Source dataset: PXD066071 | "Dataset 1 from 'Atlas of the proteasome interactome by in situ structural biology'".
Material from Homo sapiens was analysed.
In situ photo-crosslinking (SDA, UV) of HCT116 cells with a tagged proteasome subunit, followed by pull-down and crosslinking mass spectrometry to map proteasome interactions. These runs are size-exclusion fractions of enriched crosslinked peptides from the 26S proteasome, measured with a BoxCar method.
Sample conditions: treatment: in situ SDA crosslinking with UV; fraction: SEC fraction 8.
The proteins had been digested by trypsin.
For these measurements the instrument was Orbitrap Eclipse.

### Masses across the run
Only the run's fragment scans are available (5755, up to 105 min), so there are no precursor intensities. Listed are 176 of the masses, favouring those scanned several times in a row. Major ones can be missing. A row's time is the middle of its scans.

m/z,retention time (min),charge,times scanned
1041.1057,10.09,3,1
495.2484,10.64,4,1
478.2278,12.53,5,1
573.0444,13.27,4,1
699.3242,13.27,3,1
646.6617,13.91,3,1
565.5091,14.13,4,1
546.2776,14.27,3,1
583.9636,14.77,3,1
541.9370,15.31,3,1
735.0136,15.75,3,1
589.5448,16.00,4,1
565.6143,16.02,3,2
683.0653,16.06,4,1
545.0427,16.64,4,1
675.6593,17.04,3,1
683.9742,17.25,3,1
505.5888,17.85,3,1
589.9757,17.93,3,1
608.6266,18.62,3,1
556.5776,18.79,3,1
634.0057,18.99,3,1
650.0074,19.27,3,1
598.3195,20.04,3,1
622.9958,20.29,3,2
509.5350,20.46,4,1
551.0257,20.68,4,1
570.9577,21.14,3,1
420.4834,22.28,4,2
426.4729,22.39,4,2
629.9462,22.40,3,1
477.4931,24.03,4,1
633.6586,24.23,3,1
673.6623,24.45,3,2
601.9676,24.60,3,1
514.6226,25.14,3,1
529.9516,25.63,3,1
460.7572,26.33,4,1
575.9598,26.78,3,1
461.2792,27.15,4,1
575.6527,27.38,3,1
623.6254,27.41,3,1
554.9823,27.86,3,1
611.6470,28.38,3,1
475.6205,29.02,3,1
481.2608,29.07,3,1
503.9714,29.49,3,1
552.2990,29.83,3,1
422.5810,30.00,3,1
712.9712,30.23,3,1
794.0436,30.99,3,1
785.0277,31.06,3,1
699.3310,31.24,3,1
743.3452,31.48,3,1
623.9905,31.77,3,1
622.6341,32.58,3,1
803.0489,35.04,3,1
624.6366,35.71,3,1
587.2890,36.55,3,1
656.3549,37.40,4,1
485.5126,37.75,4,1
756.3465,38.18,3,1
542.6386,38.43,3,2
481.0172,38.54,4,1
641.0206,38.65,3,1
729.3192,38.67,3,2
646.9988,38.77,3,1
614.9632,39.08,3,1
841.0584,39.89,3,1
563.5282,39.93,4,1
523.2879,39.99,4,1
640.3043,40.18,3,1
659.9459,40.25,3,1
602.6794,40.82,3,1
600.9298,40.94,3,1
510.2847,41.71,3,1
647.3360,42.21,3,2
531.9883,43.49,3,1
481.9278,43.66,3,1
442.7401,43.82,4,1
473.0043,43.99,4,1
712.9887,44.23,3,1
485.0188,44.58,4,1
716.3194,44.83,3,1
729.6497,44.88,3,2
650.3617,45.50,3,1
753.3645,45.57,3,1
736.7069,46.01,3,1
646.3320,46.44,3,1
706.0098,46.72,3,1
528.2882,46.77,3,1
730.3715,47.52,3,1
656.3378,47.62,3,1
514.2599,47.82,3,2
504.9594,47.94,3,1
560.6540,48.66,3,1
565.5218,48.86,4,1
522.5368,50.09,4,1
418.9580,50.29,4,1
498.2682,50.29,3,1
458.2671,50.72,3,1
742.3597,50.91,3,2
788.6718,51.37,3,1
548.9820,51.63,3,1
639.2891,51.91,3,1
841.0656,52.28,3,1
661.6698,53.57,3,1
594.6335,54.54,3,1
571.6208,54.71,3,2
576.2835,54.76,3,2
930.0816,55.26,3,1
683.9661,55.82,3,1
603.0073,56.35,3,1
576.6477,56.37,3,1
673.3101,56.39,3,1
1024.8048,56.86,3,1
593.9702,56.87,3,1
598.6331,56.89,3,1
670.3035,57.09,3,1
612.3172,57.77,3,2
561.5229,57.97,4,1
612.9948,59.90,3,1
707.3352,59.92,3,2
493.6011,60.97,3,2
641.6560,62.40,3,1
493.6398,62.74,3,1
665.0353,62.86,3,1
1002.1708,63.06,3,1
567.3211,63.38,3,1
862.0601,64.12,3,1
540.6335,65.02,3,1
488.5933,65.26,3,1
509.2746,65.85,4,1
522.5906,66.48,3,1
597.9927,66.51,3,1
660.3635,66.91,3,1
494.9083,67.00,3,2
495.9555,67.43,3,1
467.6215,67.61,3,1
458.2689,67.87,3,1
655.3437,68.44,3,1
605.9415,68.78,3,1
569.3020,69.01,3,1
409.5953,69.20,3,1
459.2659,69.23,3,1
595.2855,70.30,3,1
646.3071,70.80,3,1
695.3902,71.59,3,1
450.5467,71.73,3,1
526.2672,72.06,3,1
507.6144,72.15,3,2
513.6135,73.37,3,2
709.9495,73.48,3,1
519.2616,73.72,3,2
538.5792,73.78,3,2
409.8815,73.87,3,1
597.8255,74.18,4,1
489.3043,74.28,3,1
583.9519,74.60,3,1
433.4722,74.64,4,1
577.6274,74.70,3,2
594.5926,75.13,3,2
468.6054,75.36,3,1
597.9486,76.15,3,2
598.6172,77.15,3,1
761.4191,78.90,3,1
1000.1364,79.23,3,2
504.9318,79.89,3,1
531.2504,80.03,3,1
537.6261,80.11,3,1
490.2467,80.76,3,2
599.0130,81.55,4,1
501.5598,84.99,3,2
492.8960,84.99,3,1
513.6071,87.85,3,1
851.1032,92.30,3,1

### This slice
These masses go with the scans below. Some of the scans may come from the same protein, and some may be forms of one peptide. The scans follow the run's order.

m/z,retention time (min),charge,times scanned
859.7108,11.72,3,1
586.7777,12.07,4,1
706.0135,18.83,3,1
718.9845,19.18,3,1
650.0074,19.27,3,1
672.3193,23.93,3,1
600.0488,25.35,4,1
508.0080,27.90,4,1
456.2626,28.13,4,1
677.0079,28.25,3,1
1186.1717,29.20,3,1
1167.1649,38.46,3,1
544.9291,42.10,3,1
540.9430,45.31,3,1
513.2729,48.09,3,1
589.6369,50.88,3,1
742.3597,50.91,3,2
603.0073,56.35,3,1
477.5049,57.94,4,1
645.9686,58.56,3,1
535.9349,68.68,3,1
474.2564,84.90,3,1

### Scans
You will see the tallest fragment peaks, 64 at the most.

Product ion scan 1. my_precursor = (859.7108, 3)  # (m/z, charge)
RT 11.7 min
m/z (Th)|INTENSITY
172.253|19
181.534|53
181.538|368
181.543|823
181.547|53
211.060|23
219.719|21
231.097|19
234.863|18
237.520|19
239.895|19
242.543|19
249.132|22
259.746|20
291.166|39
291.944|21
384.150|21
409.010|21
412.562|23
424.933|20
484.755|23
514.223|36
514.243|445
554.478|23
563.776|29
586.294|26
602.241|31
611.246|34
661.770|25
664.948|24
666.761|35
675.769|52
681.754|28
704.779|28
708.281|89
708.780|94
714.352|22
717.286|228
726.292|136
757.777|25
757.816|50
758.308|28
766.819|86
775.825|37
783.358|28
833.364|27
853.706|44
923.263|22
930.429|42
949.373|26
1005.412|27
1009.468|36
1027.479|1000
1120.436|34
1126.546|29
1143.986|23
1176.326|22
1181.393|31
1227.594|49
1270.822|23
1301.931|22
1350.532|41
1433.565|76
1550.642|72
Annotated peaks: {"291.166": "y3", "586.294": "y6", "714.352": "y7", "930.429": "y9", "1027.479": "y10", "514.243": "y10^2", "1126.546": "y11", "563.776": "y11^2", "1227.594": "y12", "833.364": "b8", "1005.412": "b10", "1120.436": "b11", "611.246": "b12^2", "1350.532": "b13", "675.769": "b13^2", "726.292": "b14^2", "1550.642": "b15", "775.825": "b15^2", "1143.986": "b22^2", "1009.468": "y10-H2O", "384.150": "b4-H2O", "602.241": "b12-H2O^2", "666.761": "b13-H2O^2", "1433.565": "b14-H2O", "717.286": "b14-H2O^2", "766.819": "b15-H2O^2", "853.706": "precursor-H2O^3", "231.097": "internal TE"}
Peptide candidates:
- GNTESKTDGDDTETVPSEQSHASGK (good)

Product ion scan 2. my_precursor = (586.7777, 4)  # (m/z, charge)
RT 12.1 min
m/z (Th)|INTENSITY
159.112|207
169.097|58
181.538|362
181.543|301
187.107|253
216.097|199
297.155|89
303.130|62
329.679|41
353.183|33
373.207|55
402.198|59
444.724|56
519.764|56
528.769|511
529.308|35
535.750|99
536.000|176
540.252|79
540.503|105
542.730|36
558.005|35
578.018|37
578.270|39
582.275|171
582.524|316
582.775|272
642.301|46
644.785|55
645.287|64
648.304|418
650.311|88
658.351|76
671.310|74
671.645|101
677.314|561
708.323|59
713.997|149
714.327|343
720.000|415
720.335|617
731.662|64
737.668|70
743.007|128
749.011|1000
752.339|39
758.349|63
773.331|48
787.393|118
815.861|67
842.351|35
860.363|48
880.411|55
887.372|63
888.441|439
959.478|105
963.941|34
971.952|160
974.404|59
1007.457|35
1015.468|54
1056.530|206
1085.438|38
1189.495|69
Annotated peaks: {"373.207": "y3", "529.308": "y4", "658.351": "y5", "329.679": "y5^2", "787.393": "y6", "888.441": "y7", "444.724": "y7^2", "959.478": "y8", "1056.530": "y9", "528.769": "y9^2", "650.311": "y11^2", "758.349": "y13^2", "815.861": "y14^2", "971.952": "y17^2", "648.304": "y17^3", "1015.468": "y18^2", "677.314": "y18^3", "720.000": "y19^3", "540.252": "y19^4", "749.011": "y20^3", "187.107": "b2", "402.198": "b4", "644.785": "b12^2", "519.764": "y9-H2O^2", "169.097": "b2-H2O", "297.155": "b3-H2O", "159.112": "a2", "582.275": "precursor-H2O^4", "582.524": "precursor-NH3^4", "216.097": "internal SQ", "303.130": "internal SQS", "540.503": "y19^4 13C", "582.775": "precursor-NH3^4 13C", "645.287": "b12^2 13C", "720.335": "y19^3 13C"}
Peptide candidates:
- VSQSPSKDSEENPATEERPEK (firm)

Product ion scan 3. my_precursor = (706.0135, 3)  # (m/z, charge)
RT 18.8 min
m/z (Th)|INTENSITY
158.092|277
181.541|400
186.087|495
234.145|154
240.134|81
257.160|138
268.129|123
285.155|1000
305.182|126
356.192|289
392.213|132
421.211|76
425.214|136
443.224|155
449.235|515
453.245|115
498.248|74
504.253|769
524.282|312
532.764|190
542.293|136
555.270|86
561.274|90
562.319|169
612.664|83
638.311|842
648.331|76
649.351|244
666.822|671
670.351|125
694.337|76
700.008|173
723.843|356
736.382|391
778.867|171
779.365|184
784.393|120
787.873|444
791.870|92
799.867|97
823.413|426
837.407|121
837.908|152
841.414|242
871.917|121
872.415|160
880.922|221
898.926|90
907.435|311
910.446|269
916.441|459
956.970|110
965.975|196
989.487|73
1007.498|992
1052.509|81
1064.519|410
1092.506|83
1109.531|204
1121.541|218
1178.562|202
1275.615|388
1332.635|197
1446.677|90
Annotated peaks: {"234.145": "y2", "305.182": "y3", "392.213": "y4", "449.235": "y5", "562.319": "y6", "649.351": "y7", "736.382": "y8", "823.413": "y9", "910.446": "y10", "1007.498": "y11", "504.253": "y11^2", "1064.519": "y12", "532.764": "y12^2", "1121.541": "y13", "561.274": "y13^2", "1178.562": "y14", "1275.615": "y15", "638.311": "y15^2", "1332.635": "y16", "666.822": "y16^2", "1446.677": "y17", "723.843": "y17^2", "787.873": "y18^2", "837.407": "y19^2", "880.922": "y20^2", "916.441": "y21^2", "965.975": "y22^2", "186.087": "b2", "285.155": "b3", "356.192": "b4", "443.224": "b5", "542.293": "b6", "670.351": "b7", "784.393": "b8", "841.414": "b9", "1052.509": "b12", "1109.531": "b13", "989.487": "y11-H2O", "778.867": "y18-H2O^2", "779.365": "y18-NH3^2", "871.917": "y20-H2O^2", "872.415": "y20-NH3^2", "907.435": "y21-H2O^2", "956.970": "y22-H2O^2", "268.129": "b3-NH3", "425.214": "b5-H2O", "524.282": "b6-H2O", "1092.506": "b13-NH3", "158.092": "a2", "257.160": "a3", "700.008": "precursor-H2O^3", "837.908": "y19^2 13C"}
Peptide candidates:
- NAVASVQNGPGGGPSSSSIGSASK (firm)

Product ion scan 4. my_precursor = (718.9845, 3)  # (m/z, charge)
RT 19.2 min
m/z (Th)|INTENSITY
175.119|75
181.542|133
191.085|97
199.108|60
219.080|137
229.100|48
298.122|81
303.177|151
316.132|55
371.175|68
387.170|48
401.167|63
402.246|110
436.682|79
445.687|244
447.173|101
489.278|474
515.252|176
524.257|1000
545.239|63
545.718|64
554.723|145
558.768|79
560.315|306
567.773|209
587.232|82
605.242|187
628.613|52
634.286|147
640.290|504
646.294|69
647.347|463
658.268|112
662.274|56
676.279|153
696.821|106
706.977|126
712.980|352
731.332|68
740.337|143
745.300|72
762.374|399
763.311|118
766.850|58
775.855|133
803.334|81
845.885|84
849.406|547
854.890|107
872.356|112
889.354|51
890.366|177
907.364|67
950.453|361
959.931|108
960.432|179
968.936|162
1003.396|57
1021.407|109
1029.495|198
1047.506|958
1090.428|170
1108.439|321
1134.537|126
Annotated peaks: {"175.119": "y1", "303.177": "y2", "402.246": "y3", "489.278": "y4", "560.315": "y5", "647.347": "y6", "762.374": "y7", "849.406": "y8", "950.453": "y9", "1047.506": "y10", "524.257": "y10^2", "1134.537": "y11", "567.773": "y11^2", "696.821": "y14^2", "740.337": "y15^2", "775.855": "y16^2", "854.890": "y18^2", "968.936": "y20^2", "646.294": "y20^3", "219.080": "b2", "316.132": "b3", "447.173": "b4", "605.242": "b6", "676.279": "b7", "763.311": "b8", "907.364": "b10", "1021.407": "b11", "1108.439": "b12", "1029.495": "y10-H2O", "515.252": "y10-H2O^2", "558.768": "y11-H2O^2", "731.332": "y15-H2O^2", "766.850": "y16-H2O^2", "845.885": "y18-H2O^2", "959.931": "y20-H2O^2", "298.122": "b3-H2O", "587.232": "b6-H2O", "658.268": "b7-H2O", "745.300": "b8-H2O", "889.354": "b10-H2O", "1003.396": "b11-H2O", "1090.428": "b12-H2O", "191.085": "a2", "712.980": "precursor-H2O^3", "199.108": "internal PT", "229.100": "internal PM", "387.170": "internal PMGT", "401.167": "internal PTSD", "545.239": "internal PMGTAS", "960.432": "y20-H2O^2 13C"}
Peptide candidates:
- MSPMGTASGSNSPTSDSASVQR (firm)

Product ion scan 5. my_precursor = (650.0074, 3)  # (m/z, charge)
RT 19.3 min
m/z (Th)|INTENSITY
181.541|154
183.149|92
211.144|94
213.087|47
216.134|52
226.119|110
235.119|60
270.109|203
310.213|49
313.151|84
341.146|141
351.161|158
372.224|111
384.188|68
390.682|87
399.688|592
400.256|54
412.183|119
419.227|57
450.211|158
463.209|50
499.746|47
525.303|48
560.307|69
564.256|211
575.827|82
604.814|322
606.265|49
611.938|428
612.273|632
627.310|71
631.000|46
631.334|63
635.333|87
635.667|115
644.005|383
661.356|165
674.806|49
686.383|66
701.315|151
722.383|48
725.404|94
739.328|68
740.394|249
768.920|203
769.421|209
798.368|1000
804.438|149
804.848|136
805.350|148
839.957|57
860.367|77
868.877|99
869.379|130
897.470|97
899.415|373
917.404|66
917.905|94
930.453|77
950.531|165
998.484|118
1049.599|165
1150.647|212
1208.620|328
Annotated peaks: {"463.209": "y3", "564.256": "y4", "701.315": "y5", "351.161": "y5^2", "798.368": "y6", "399.688": "y6^2", "899.415": "y7", "450.211": "y7^2", "998.484": "y8", "499.746": "y8^2", "1208.620": "y10", "604.814": "y10^2", "661.356": "y11^2", "725.404": "y12^2", "768.920": "y13^2", "804.438": "y14^2", "839.957": "y15^2", "560.307": "y15^3", "897.470": "y16^2", "631.000": "y17^3", "270.109": "b3", "341.146": "b4", "412.183": "b5", "627.310": "b7", "740.394": "b8", "419.227": "b9^2", "950.531": "b10", "1049.599": "b11", "525.303": "b11^2", "1150.647": "b12", "575.827": "b12^2", "390.682": "y6-H2O^2", "722.383": "b8-H2O", "313.151": "a4", "384.188": "a5", "644.005": "precursor-H2O^3", "183.149": "internal LP-CO", "211.144": "internal LP", "213.087": "internal PD", "216.134": "internal SK", "235.119": "internal PH", "310.213": "internal PLV", "400.256": "internal ASKL", "631.334": "y17^3 13C", "769.421": "y13^2 13C"}
Peptide candidates:
- GPDAASKLPLVTPHTQC[Carbamidomethyl]R (firm)

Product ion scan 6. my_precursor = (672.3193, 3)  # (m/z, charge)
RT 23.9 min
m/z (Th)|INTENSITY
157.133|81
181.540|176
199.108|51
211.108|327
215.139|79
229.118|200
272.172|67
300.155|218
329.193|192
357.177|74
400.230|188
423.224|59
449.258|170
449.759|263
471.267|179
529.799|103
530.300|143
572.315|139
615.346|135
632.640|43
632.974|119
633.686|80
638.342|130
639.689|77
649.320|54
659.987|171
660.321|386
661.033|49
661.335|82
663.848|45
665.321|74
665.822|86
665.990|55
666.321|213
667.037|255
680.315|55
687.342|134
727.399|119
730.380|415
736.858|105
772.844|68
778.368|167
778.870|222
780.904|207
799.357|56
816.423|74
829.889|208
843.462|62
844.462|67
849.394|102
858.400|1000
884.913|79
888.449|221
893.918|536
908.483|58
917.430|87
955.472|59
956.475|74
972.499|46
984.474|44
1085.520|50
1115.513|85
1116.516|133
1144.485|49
Annotated peaks: {"329.193": "y3", "400.230": "y4", "471.267": "y5", "572.315": "y6", "687.342": "y7", "680.315": "y14^2", "736.858": "y15^2", "829.889": "y17^2", "858.400": "y18^2", "893.918": "y19^2", "229.118": "b2", "300.155": "b3", "357.177": "b4", "984.474": "b10", "1085.520": "b11", "772.844": "b16^2", "799.357": "y8-NH3", "849.394": "y18-H2O^2", "884.913": "y19-H2O^2", "211.108": "b2-H2O", "956.475": "a10", "666.321": "precursor-H2O^3"}
Peptide candidates:
- [Acetyl]-SVAGGEIRGDTGGEDTAAPGR (firm)

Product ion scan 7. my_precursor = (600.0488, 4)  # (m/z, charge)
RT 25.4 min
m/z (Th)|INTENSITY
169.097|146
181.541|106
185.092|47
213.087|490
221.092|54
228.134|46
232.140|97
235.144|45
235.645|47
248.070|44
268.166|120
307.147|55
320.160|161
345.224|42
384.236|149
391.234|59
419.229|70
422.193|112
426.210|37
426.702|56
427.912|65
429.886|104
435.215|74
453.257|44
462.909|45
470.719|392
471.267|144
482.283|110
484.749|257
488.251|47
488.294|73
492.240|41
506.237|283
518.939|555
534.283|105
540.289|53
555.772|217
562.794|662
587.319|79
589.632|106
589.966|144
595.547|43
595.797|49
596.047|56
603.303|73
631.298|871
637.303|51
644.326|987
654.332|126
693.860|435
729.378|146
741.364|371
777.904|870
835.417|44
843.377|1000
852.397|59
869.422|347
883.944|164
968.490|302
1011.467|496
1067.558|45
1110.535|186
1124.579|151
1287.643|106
Annotated peaks: {"232.140": "y2", "345.224": "y3", "482.283": "y4", "654.332": "y6", "741.364": "y7", "869.422": "y8", "435.215": "y8^2", "968.490": "y9", "484.749": "y9^2", "1067.558": "y10", "534.283": "y10^2", "1124.579": "y11", "562.794": "y11^2", "1287.643": "y12", "644.326": "y12^2", "429.886": "y12^3", "693.860": "y13^2", "462.909": "y13^3", "729.378": "y14^2", "777.904": "y15^2", "518.939": "y15^3", "835.417": "y16^2", "883.944": "y17^2", "589.632": "y17^3", "384.236": "b3", "471.267": "b4", "631.298": "b5", "843.377": "b7", "422.193": "b7^2", "470.719": "b8^2", "1011.467": "b9", "506.237": "b9^2", "1110.535": "b10", "555.772": "b10^2", "637.303": "b11^2", "852.397": "y8-NH3", "426.210": "y8-H2O^2", "426.702": "y8-NH3^2", "453.257": "b4-H2O", "307.147": "b5-H2O^2", "603.303": "a5", "595.547": "precursor-H2O^4", "595.797": "precursor-NH3^4", "169.097": "internal PA", "185.092": "internal PD-CO", "213.087": "internal PD", "221.092": "internal YG", "228.134": "internal VQ", "248.070": "internal SC[Carbamidomethyl]", "268.166": "internal PAV", "320.160": "internal VYG", "419.229": "internal VYGV", "488.251": "internal PAVYG", "587.319": "internal PAVYGV", "589.966": "y17^3 13C", "596.047": "precursor-NH3^4 13C"}
Peptide candidates:
- RVQSC[Carbamidomethyl]PDPAVYGVVQSGDHIGR (firm)

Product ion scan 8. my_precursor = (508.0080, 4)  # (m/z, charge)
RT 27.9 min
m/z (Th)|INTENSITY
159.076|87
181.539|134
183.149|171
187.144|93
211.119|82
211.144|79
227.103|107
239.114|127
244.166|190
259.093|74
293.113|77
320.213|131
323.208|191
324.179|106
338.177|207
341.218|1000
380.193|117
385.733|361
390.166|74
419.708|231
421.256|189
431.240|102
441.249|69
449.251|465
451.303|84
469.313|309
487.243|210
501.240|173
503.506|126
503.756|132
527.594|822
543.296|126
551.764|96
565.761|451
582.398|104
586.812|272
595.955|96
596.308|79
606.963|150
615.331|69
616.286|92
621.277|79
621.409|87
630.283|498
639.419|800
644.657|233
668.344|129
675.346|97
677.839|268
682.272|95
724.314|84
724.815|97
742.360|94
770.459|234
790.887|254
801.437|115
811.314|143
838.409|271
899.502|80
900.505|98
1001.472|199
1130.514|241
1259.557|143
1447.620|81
Annotated peaks: {"244.166": "y2", "341.218": "y3", "469.313": "y4", "582.398": "y5", "639.419": "y6", "320.213": "y6^2", "770.459": "y7", "385.733": "y7^2", "899.502": "y8", "596.308": "y10^2", "677.839": "y11^2", "742.360": "y12^2", "790.887": "y13^2", "527.594": "y13^3", "606.963": "y15^3", "644.657": "y16^3", "211.144": "b2", "449.251": "b4", "675.346": "b6", "338.177": "b6^2", "838.409": "b7", "419.708": "b7^2", "1001.472": "b8", "501.240": "b8^2", "1130.514": "b9", "565.761": "b9^2", "1259.557": "b10", "630.283": "b10^2", "1447.620": "b12", "724.314": "b12^2", "595.955": "b15^3", "323.208": "y3-H2O", "451.303": "y4-H2O", "441.249": "y8-H2O^2", "431.240": "b4-H2O", "621.277": "b10-H2O^2", "183.149": "a2", "421.256": "a4", "503.506": "precursor-H2O^4", "503.756": "precursor-NH3^4", "211.119": "internal TH-CO", "227.103": "internal PE", "239.114": "internal TH", "259.093": "internal EE", "293.113": "internal EY", "390.166": "internal PEY", "682.272": "internal PEYYE", "811.314": "internal PEYYEE", "724.815": "b12^2 13C"}
Peptide candidates:
- PLTHPEYYEEMGIKPPK (firm)

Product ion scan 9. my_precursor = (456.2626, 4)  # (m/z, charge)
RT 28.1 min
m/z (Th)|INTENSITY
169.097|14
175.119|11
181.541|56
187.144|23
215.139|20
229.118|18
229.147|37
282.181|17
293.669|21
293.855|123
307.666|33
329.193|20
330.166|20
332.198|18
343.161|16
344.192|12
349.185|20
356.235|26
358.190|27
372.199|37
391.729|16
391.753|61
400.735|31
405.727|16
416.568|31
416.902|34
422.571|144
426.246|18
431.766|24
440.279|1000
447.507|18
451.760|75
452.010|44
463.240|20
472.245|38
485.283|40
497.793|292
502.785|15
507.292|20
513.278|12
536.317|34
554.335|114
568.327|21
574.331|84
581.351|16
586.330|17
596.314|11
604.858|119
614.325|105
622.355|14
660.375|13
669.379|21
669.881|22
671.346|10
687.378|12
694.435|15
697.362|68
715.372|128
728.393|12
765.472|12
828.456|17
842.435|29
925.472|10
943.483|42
Annotated peaks: {"175.119": "y1", "329.193": "y3", "356.235": "y6^2", "391.753": "y7^2", "440.279": "y8^2", "293.855": "y8^3", "497.793": "y9^2", "332.198": "y9^3", "554.335": "y10^2", "604.858": "y11^2", "536.317": "y14^3", "574.331": "y15^3", "372.199": "b3", "485.283": "b4", "614.325": "b5", "307.666": "b5^2", "715.372": "b6", "358.190": "b6^2", "828.456": "b7", "943.483": "b8", "472.245": "b8^2", "669.379": "b12^2", "581.351": "y5-NH3", "694.435": "y6-NH3", "765.472": "y7-NH3", "431.766": "y8-NH3^2", "596.314": "b5-H2O", "697.362": "b6-H2O", "349.185": "b6-H2O^2", "405.727": "b7-H2O^2", "925.472": "b8-H2O", "463.240": "b8-H2O^2", "660.375": "b12-H2O^2", "586.330": "a5", "687.378": "a6", "451.760": "precursor-H2O^4", "452.010": "precursor-NH3^4", "169.097": "internal PA", "187.144": "internal TL-CO", "215.139": "internal TL", "229.118": "internal LD", "282.181": "internal PAL", "330.166": "internal TLD", "513.278": "internal NRIE", "669.881": "b12^2 13C"}
Peptide candidates:
- TNRIETLDPALIRPGR (firm)

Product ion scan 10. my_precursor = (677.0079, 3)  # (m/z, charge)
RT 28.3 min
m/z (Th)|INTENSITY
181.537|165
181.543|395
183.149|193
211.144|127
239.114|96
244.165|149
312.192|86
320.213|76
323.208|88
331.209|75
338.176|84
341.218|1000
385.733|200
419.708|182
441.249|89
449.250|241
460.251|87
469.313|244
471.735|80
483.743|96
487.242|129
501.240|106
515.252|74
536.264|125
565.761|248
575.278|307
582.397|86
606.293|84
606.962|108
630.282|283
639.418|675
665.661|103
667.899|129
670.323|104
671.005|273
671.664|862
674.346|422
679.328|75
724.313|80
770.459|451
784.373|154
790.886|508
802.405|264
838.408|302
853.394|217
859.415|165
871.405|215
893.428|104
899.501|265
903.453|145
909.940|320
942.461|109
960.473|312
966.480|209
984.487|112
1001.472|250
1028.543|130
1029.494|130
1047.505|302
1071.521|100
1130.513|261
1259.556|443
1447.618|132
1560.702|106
Same neutral mass as scan 8, in a different charge state and at about the same time. Shared peaks include scan 8's y5, y6, y6^2, y7, y7^2, y8, y13^2 and y15^3.
Annotated peaks: {"244.165": "y2", "341.218": "y3", "469.313": "y4", "582.397": "y5", "639.418": "y6", "320.213": "y6^2", "770.459": "y7", "385.733": "y7^2", "899.501": "y8", "1028.543": "y9", "790.886": "y13^2", "859.415": "y14^2", "909.940": "y15^2", "606.962": "y15^3", "966.480": "y16^2", "211.144": "b2", "312.192": "b3", "449.250": "b4", "338.176": "b6^2", "838.408": "b7", "419.708": "b7^2", "1001.472": "b8", "501.240": "b8^2", "1130.513": "b9", "565.761": "b9^2", "1259.556": "b10", "630.282": "b10^2", "1447.618": "b12", "724.313": "b12^2", "1560.702": "b13", "893.428": "b15^2", "323.208": "y3-H2O", "441.249": "y8-H2O^2", "183.149": "a2", "671.005": "precursor-H2O^3", "239.114": "internal TH"}
Peptide candidates:
- PLTHPEYYEEMGIKPPK (firm)

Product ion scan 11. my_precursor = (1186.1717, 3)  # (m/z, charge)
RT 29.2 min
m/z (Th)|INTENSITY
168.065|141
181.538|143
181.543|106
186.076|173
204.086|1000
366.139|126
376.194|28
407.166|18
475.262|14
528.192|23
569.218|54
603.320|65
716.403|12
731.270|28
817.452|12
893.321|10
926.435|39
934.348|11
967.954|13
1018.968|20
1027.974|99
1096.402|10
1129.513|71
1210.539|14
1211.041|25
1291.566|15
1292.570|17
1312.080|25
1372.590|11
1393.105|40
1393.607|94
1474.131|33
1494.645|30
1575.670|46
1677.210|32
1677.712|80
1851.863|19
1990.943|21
Annotated peaks: {"376.194": "y3", "475.262": "y4", "603.320": "y6", "716.403": "y7", "817.452": "y8", "168.065": "HexNAc-2H2O oxonium", "186.076": "HexNAc-H2O oxonium", "204.086": "HexNAc oxonium", "366.139": "HexHexNAc oxonium", "528.192": "Hex2HexNAc oxonium", "926.435": "Y0^2", "1027.974": "Y1^2", "1129.513": "Y2^2", "1210.539": "Y3^2", "1291.566": "Y4^2", "1372.590": "Y5^2", "1851.863": "Y0", "1211.041": "Y3^2 13C"}
Peptide candidates:
- WTNDLGSN[Glycan:HexNAc6Hex3]M[Oxidation]TIGAVNSR (good)

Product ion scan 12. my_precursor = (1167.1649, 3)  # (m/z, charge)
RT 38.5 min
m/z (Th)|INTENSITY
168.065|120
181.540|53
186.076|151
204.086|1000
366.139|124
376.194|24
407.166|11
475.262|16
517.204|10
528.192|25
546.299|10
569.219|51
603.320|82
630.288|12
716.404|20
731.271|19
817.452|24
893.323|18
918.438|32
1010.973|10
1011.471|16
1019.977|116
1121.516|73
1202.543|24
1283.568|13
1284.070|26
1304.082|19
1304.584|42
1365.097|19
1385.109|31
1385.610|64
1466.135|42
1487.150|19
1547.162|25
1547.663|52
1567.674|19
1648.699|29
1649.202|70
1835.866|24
Annotated peaks: {"376.194": "y3", "475.262": "y4", "546.299": "y5", "603.320": "y6", "716.404": "y7", "817.452": "y8", "517.204": "b4", "630.288": "b5", "168.065": "HexNAc-2H2O oxonium", "186.076": "HexNAc-H2O oxonium", "204.086": "HexNAc oxonium", "366.139": "HexHexNAc oxonium", "528.192": "Hex2HexNAc oxonium", "918.438": "Y0^2", "1019.977": "Y1^2", "1121.516": "Y2^2", "1202.543": "Y3^2", "1283.568": "Y4^2", "1835.866": "Y0", "1284.070": "Y4^2 13C"}
Peptide candidates:
- WTNDLGSN[Glycan:HexNAc5Hex4]MTIGAVNSR (good)

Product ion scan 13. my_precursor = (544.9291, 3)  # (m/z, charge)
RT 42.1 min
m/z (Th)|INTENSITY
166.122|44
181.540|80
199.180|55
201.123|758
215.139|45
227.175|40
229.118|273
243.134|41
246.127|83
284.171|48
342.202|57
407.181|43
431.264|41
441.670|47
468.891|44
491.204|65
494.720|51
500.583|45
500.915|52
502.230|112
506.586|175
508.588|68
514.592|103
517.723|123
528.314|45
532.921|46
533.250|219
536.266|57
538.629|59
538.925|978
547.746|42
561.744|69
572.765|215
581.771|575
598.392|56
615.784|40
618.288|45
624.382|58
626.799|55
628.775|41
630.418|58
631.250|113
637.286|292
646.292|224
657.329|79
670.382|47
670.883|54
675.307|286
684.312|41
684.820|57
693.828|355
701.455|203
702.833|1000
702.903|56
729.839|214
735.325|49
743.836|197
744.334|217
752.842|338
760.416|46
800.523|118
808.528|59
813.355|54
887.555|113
Annotated peaks: none
Peptide candidates: no reliable match

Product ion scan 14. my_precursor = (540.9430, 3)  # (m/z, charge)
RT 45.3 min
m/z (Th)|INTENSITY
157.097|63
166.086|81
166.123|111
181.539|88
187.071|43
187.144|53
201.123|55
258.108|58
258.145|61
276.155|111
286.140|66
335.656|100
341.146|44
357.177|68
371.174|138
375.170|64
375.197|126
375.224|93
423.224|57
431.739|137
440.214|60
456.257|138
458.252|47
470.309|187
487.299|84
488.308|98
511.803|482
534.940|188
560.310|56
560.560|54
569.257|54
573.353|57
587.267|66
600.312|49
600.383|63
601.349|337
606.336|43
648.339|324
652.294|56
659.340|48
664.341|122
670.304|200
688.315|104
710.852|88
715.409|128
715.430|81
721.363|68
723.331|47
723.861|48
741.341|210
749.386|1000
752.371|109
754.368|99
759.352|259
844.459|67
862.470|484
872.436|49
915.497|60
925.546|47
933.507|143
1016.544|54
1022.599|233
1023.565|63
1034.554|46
Annotated peaks: {"276.155": "y2", "375.224": "y3", "488.308": "y4", "648.339": "y5", "749.386": "y6", "375.197": "y6^2", "862.470": "y7", "431.739": "y7^2", "933.507": "y8", "1034.554": "y9", "157.097": "b2", "286.140": "b3", "357.177": "b4", "587.267": "b6", "688.315": "b7", "759.352": "b8", "872.436": "b9", "844.459": "y7-H2O", "423.224": "y7-NH3^2", "915.497": "y8-H2O", "458.252": "y8-H2O^2", "1016.544": "y9-H2O", "659.340": "y12-H2O^2", "723.861": "y13-H2O^2", "752.371": "y14-H2O^2", "440.214": "b5-H2O", "569.257": "b6-H2O", "670.304": "b7-H2O", "741.341": "b8-H2O", "258.145": "a3", "534.940": "precursor-H2O^3", "187.071": "internal GE", "258.108": "internal GEA", "375.170": "internal LTC[Carbamidomethyl]"}
Peptide candidates:
- VGEATETALTC[Carbamidomethyl]LVEK (firm)

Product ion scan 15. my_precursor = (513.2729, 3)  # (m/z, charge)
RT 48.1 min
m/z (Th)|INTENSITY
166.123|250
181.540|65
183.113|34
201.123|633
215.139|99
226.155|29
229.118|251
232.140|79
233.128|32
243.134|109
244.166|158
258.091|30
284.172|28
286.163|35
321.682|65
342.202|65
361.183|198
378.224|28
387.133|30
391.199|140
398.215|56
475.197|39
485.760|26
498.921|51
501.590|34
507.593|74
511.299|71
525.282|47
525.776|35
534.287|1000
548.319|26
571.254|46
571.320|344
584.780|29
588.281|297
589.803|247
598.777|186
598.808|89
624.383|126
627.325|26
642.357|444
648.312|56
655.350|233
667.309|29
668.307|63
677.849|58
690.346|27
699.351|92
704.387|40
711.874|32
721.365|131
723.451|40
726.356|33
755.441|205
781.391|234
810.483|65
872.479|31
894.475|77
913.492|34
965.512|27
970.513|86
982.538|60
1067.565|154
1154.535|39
Annotated peaks: {"284.172": "y2", "398.215": "y3", "511.299": "y4", "624.383": "y5", "723.451": "y6", "810.483": "y7", "913.492": "y8", "970.513": "y9", "485.760": "y9^2", "1067.565": "y10", "534.287": "y10^2", "598.808": "y11^2", "655.350": "y12^2", "229.118": "b2", "342.202": "b3", "525.282": "y10-H2O^2", "525.776": "y10-NH3^2", "589.803": "y11-H2O^2", "201.123": "a2", "507.593": "precursor-NH3^3", "215.139": "internal LE-CO", "243.134": "internal LE", "258.091": "internal PGC", "387.133": "internal EPGC"}
Peptide candidates:
- DLLEPGCSVLLNHK (firm)

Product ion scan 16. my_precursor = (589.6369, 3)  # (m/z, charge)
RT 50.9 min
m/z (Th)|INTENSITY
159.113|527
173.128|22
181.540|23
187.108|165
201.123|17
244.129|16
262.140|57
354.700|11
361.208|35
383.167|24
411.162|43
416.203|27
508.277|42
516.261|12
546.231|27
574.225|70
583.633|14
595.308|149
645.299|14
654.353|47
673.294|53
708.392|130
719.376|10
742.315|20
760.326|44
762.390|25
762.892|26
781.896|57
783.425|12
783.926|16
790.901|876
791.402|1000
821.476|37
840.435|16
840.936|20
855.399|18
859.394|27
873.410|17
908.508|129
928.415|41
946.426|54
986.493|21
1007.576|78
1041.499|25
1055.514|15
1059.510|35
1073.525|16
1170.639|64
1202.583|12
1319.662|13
Annotated peaks: {"262.140": "y2", "361.208": "y3", "508.277": "y4", "595.308": "y5", "708.392": "y6", "354.700": "y6^2", "821.476": "y7", "908.508": "y8", "1007.576": "y9", "1170.639": "y10", "654.353": "y11^2", "762.390": "y13^2", "790.901": "y14^2", "840.435": "y15^2", "187.108": "b2", "244.129": "b3", "760.326": "b7", "859.394": "b8", "946.426": "b9", "1059.510": "b10", "781.896": "y14-H2O^2", "742.315": "b7-H2O", "928.415": "b9-H2O", "1041.499": "b10-H2O", "159.113": "a2", "583.633": "precursor-H2O^3", "173.128": "internal SI-CO", "201.123": "internal SI", "411.162": "internal GSEH", "762.892": "y13^2 13C", "791.402": "y14^2 13C", "840.936": "y15^2 13C"}
Peptide candidates:
- SVGSEHYVSILSFVDK (firm)

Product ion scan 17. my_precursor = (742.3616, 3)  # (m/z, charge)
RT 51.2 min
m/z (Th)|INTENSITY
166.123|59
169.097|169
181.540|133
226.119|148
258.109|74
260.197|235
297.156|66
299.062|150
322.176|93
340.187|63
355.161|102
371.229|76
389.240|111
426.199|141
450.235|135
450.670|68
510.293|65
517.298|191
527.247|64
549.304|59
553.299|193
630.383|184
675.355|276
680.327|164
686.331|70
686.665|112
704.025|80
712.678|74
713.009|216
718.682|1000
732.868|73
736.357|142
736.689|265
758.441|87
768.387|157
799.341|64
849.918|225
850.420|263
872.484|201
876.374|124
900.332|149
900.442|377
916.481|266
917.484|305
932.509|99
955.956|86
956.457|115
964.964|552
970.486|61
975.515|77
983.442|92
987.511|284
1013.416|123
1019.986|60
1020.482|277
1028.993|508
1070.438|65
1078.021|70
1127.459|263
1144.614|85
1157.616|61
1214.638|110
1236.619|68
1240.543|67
Annotated peaks: none
Peptide candidates: unassigned

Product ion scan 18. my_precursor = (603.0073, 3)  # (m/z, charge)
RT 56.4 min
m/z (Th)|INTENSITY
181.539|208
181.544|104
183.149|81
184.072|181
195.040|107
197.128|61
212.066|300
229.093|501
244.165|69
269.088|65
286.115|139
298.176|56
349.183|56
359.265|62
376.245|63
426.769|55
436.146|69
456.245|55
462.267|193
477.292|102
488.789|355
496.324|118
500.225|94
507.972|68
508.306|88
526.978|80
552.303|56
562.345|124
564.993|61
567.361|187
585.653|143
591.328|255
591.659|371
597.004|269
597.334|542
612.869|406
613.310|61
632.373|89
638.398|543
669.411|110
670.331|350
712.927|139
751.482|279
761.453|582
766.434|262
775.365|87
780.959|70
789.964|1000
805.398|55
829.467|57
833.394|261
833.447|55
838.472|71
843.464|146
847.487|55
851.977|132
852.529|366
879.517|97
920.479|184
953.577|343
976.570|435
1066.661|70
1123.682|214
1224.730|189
Annotated peaks: {"359.265": "y3", "496.324": "y4", "567.361": "y5", "638.398": "y6", "751.482": "y7", "376.245": "y7^2", "852.529": "y8", "426.769": "y8^2", "953.577": "y9", "477.292": "y9^2", "1066.661": "y10", "1123.682": "y11", "562.345": "y11^2", "1224.730": "y12", "612.869": "y12^2", "669.411": "y13^2", "712.927": "y14^2", "761.453": "y15^2", "507.972": "y15^3", "789.964": "y16^2", "526.978": "y16^3", "564.993": "y17^3", "229.093": "b2", "286.115": "b3", "780.959": "y16-H2O^2", "838.472": "y17-NH3^2", "212.066": "b2-NH3", "269.088": "b3-NH3", "597.004": "precursor-H2O^3", "597.334": "precursor-NH3^3", "298.176": "internal PSL", "456.245": "internal PSLTG", "508.306": "y15^3 13C"}
Peptide candidates:
- NNGPSLTGLTTIAAHLVK (firm)

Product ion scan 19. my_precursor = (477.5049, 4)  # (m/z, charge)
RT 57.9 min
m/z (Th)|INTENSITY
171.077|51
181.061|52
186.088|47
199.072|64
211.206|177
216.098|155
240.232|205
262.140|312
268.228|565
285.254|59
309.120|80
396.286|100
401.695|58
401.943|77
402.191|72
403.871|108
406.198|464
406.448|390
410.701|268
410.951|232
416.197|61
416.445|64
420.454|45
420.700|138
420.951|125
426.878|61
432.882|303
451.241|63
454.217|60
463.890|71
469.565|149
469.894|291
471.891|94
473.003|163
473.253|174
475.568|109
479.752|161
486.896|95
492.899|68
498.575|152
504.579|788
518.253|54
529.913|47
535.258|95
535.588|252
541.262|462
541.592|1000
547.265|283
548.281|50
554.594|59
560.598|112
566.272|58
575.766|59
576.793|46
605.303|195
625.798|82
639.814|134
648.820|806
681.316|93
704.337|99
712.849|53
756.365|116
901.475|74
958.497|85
Annotated peaks: {"262.140": "y2", "901.475": "y9", "451.241": "y9^2", "958.497": "y10", "479.752": "y10^2", "548.281": "y11^2", "576.793": "y12^2", "605.303": "y13^2", "403.871": "y13^3", "648.820": "y14^2", "432.882": "y14^3", "712.849": "y15^2", "475.568": "y15^3", "756.365": "y16^2", "504.579": "y16^3", "547.265": "y17^3", "410.701": "y17^4", "268.228": "b1", "396.286": "b2", "639.814": "y14-H2O^2", "704.337": "y15-NH3^2", "240.232": "a1", "473.003": "precursor-H2O^4", "473.253": "precursor-NH3^4", "216.098": "internal QS", "410.951": "y17^4 13C"}
Peptide candidates:
- [Myristoyl]-GQSQSGGHGPGGGKKDDK (tentative)

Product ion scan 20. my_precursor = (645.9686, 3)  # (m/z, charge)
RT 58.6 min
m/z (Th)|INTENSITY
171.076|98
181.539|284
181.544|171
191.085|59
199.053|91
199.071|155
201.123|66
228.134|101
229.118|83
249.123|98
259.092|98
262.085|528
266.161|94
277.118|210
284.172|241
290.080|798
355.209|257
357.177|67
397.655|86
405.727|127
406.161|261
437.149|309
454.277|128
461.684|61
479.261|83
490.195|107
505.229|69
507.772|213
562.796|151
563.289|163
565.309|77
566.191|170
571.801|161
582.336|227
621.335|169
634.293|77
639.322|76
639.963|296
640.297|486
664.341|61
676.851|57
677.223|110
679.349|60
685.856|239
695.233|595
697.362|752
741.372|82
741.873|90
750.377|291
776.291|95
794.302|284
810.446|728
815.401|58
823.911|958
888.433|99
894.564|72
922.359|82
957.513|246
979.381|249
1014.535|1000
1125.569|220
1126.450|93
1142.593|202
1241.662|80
Annotated peaks: {"284.172": "y2", "355.209": "y3", "454.277": "y4", "582.336": "y5", "697.362": "y6", "810.446": "y7", "405.727": "y7^2", "957.513": "y8", "479.261": "y8^2", "1014.535": "y9", "507.772": "y9^2", "1142.593": "y10", "571.801": "y10^2", "1241.662": "y11", "621.335": "y11^2", "685.856": "y12^2", "750.377": "y13^2", "823.911": "y14^2", "888.433": "y15^2", "290.080": "b2", "437.149": "b3", "566.191": "b4", "695.233": "b5", "794.302": "b6", "922.359": "b7", "979.381": "b8", "1126.450": "b9", "266.161": "y2-H2O", "565.309": "y5-NH3", "679.349": "y6-H2O", "1125.569": "y10-NH3", "562.796": "y10-H2O^2", "563.289": "y10-NH3^2", "676.851": "y12-H2O^2", "741.372": "y13-H2O^2", "815.401": "y14-NH3^2", "677.223": "b5-H2O", "776.291": "b6-H2O", "262.085": "a2", "639.963": "precursor-H2O^3", "640.297": "precursor-NH3^3", "201.123": "internal EV-CO", "228.134": "internal VQ", "229.118": "internal EV", "249.123": "internal EF-CO", "259.092": "internal EE", "277.118": "internal EF", "357.177": "internal EVQ", "406.161": "internal EFE", "505.229": "internal FEEV", "741.873": "y13-H2O^2 13C"}
Peptide candidates:
- C[Carbamidomethyl]EFEEVQGFLDQVAHK (firm)

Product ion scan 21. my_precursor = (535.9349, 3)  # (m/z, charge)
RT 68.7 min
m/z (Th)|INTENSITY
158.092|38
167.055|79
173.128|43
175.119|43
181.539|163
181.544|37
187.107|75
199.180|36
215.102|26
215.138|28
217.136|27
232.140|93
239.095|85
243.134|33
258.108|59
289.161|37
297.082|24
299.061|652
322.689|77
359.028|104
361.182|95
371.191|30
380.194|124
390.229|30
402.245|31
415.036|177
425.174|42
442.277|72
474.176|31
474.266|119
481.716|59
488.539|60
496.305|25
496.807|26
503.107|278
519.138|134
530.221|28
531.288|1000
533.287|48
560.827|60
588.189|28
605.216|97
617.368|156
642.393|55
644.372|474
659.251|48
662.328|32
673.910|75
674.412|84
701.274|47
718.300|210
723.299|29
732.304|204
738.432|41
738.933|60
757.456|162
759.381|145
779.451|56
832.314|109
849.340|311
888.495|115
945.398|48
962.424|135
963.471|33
Annotated peaks: {"175.119": "y1", "232.140": "y2", "361.182": "y3", "474.266": "y4", "531.288": "y5", "644.372": "y6", "322.689": "y6^2", "757.456": "y7", "888.495": "y8", "474.176": "b4", "605.216": "b5", "718.300": "b6", "849.340": "b7", "962.424": "b8", "588.189": "b5-NH3", "701.274": "b6-NH3", "832.314": "b7-NH3", "945.398": "b8-NH3", "158.092": "a2", "215.138": "internal LE-CO", "243.134": "internal LE"}
Peptide candidates:
- NAC[Carbamidomethyl]QMLMILGLEGR (firm)

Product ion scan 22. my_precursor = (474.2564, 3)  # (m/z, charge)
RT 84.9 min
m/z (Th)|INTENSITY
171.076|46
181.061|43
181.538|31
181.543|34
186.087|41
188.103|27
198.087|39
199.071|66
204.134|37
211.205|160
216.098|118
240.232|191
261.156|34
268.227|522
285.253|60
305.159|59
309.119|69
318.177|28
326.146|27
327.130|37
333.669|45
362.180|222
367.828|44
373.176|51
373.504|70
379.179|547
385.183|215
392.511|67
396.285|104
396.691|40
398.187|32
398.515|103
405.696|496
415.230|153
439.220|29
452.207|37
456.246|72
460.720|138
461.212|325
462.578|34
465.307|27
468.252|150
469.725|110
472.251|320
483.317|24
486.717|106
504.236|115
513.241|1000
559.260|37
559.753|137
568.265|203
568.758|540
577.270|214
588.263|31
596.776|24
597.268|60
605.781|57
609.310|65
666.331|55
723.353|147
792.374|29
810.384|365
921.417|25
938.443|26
Annotated peaks: {"204.134": "y2", "261.156": "y3", "318.177": "y4", "415.230": "y5", "472.251": "y6", "609.310": "y7", "305.159": "y7^2", "666.331": "y8", "333.669": "y8^2", "723.353": "y9", "362.180": "y9^2", "810.384": "y10", "405.696": "y10^2", "938.443": "y11", "469.725": "y11^2", "513.241": "y12^2", "577.270": "y13^2", "385.183": "y13^3", "268.227": "b1", "396.285": "b2", "483.317": "b3", "792.374": "y10-H2O", "396.691": "y10-H2O^2", "921.417": "y11-NH3", "460.720": "y11-H2O^2", "461.212": "y11-NH3^2", "504.236": "y12-H2O^2", "568.265": "y13-H2O^2", "568.758": "y13-NH3^2", "465.307": "b3-H2O", "240.232": "a1", "468.252": "precursor-H2O^3", "188.103": "internal QS-CO", "198.087": "internal QS-H2O", "216.098": "internal QS"}
Peptide candidates:
- [Myristoyl]-GQSQSGGHGPGGGK (good)

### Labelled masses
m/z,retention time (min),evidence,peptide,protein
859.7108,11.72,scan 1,GNTESKTDGDDTETVPSEQSHASGK,TCF25
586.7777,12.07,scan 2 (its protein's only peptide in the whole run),VSQSPSKDSEENPATEERPEK,STX18 (rests on one peptide)
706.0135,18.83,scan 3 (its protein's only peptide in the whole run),NAVASVQNGPGGGPSSSSIGSASK,THOC2 (rests on one peptide)
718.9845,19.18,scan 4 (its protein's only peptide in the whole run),MSPMGTASGSNSPTSDSASVQR,ZFAND5 (rests on one peptide)
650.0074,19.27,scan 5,GPDAASKLPLVTPHTQC[Carbamidomethyl]R,PSMC1
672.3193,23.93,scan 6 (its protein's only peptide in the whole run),[Acetyl]-SVAGGEIRGDTGGEDTAAPGR,DCTPP1 (rests on one peptide)
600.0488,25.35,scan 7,RVQSC[Carbamidomethyl]PDPAVYGVVQSGDHIGR,UBE2O
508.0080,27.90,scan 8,PLTHPEYYEEMGIKPPK,PSMC1
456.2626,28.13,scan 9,TNRIETLDPALIRPGR,PSMC1
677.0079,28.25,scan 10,PLTHPEYYEEMGIKPPK,PSMC1
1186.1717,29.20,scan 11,WTNDLGSN[Glycan:HexNAc6Hex3]M[Oxidation]TIGAVNSR,"AVD of Gallus gallus, a contaminant"
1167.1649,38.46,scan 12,WTNDLGSN[Glycan:HexNAc5Hex4]MTIGAVNSR,"AVD of Gallus gallus, a contaminant"
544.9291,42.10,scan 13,not assigned,-
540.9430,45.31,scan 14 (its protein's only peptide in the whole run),VGEATETALTC[Carbamidomethyl]LVEK,ATP2A2 (or a close relative) (rests on one peptide)
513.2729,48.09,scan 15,DLLEPGCSVLLNHK,PSMC1
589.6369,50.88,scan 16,SVGSEHYVSILSFVDK,PSMC1
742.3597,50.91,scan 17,not assigned,-
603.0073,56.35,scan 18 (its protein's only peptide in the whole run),NNGPSLTGLTTIAAHLVK,EEF1E1 (rests on one peptide)
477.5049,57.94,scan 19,[Myristoyl]-GQSQSGGHGPGGGKKDDK (uncertain),"PSMC1, if the peptide is right"
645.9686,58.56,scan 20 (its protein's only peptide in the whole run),C[Carbamidomethyl]EFEEVQGFLDQVAHK,MRPL16 (rests on one peptide)
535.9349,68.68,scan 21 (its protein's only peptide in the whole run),NAC[Carbamidomethyl]QMLMILGLEGR,CUL3 (rests on one peptide)
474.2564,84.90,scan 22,[Myristoyl]-GQSQSGGHGPGGGK,PSMC1

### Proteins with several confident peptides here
- Scans 5, 8, 9, 10, 15, 16 and 22: 6 peptides of 26S proteasome regulatory subunit 4 (PSMC1, P62191). These scans cover residues 2-15, 42-59, 126-155, 204-220 and 331-346 of its 440 residues. Scan 19 may belong here too.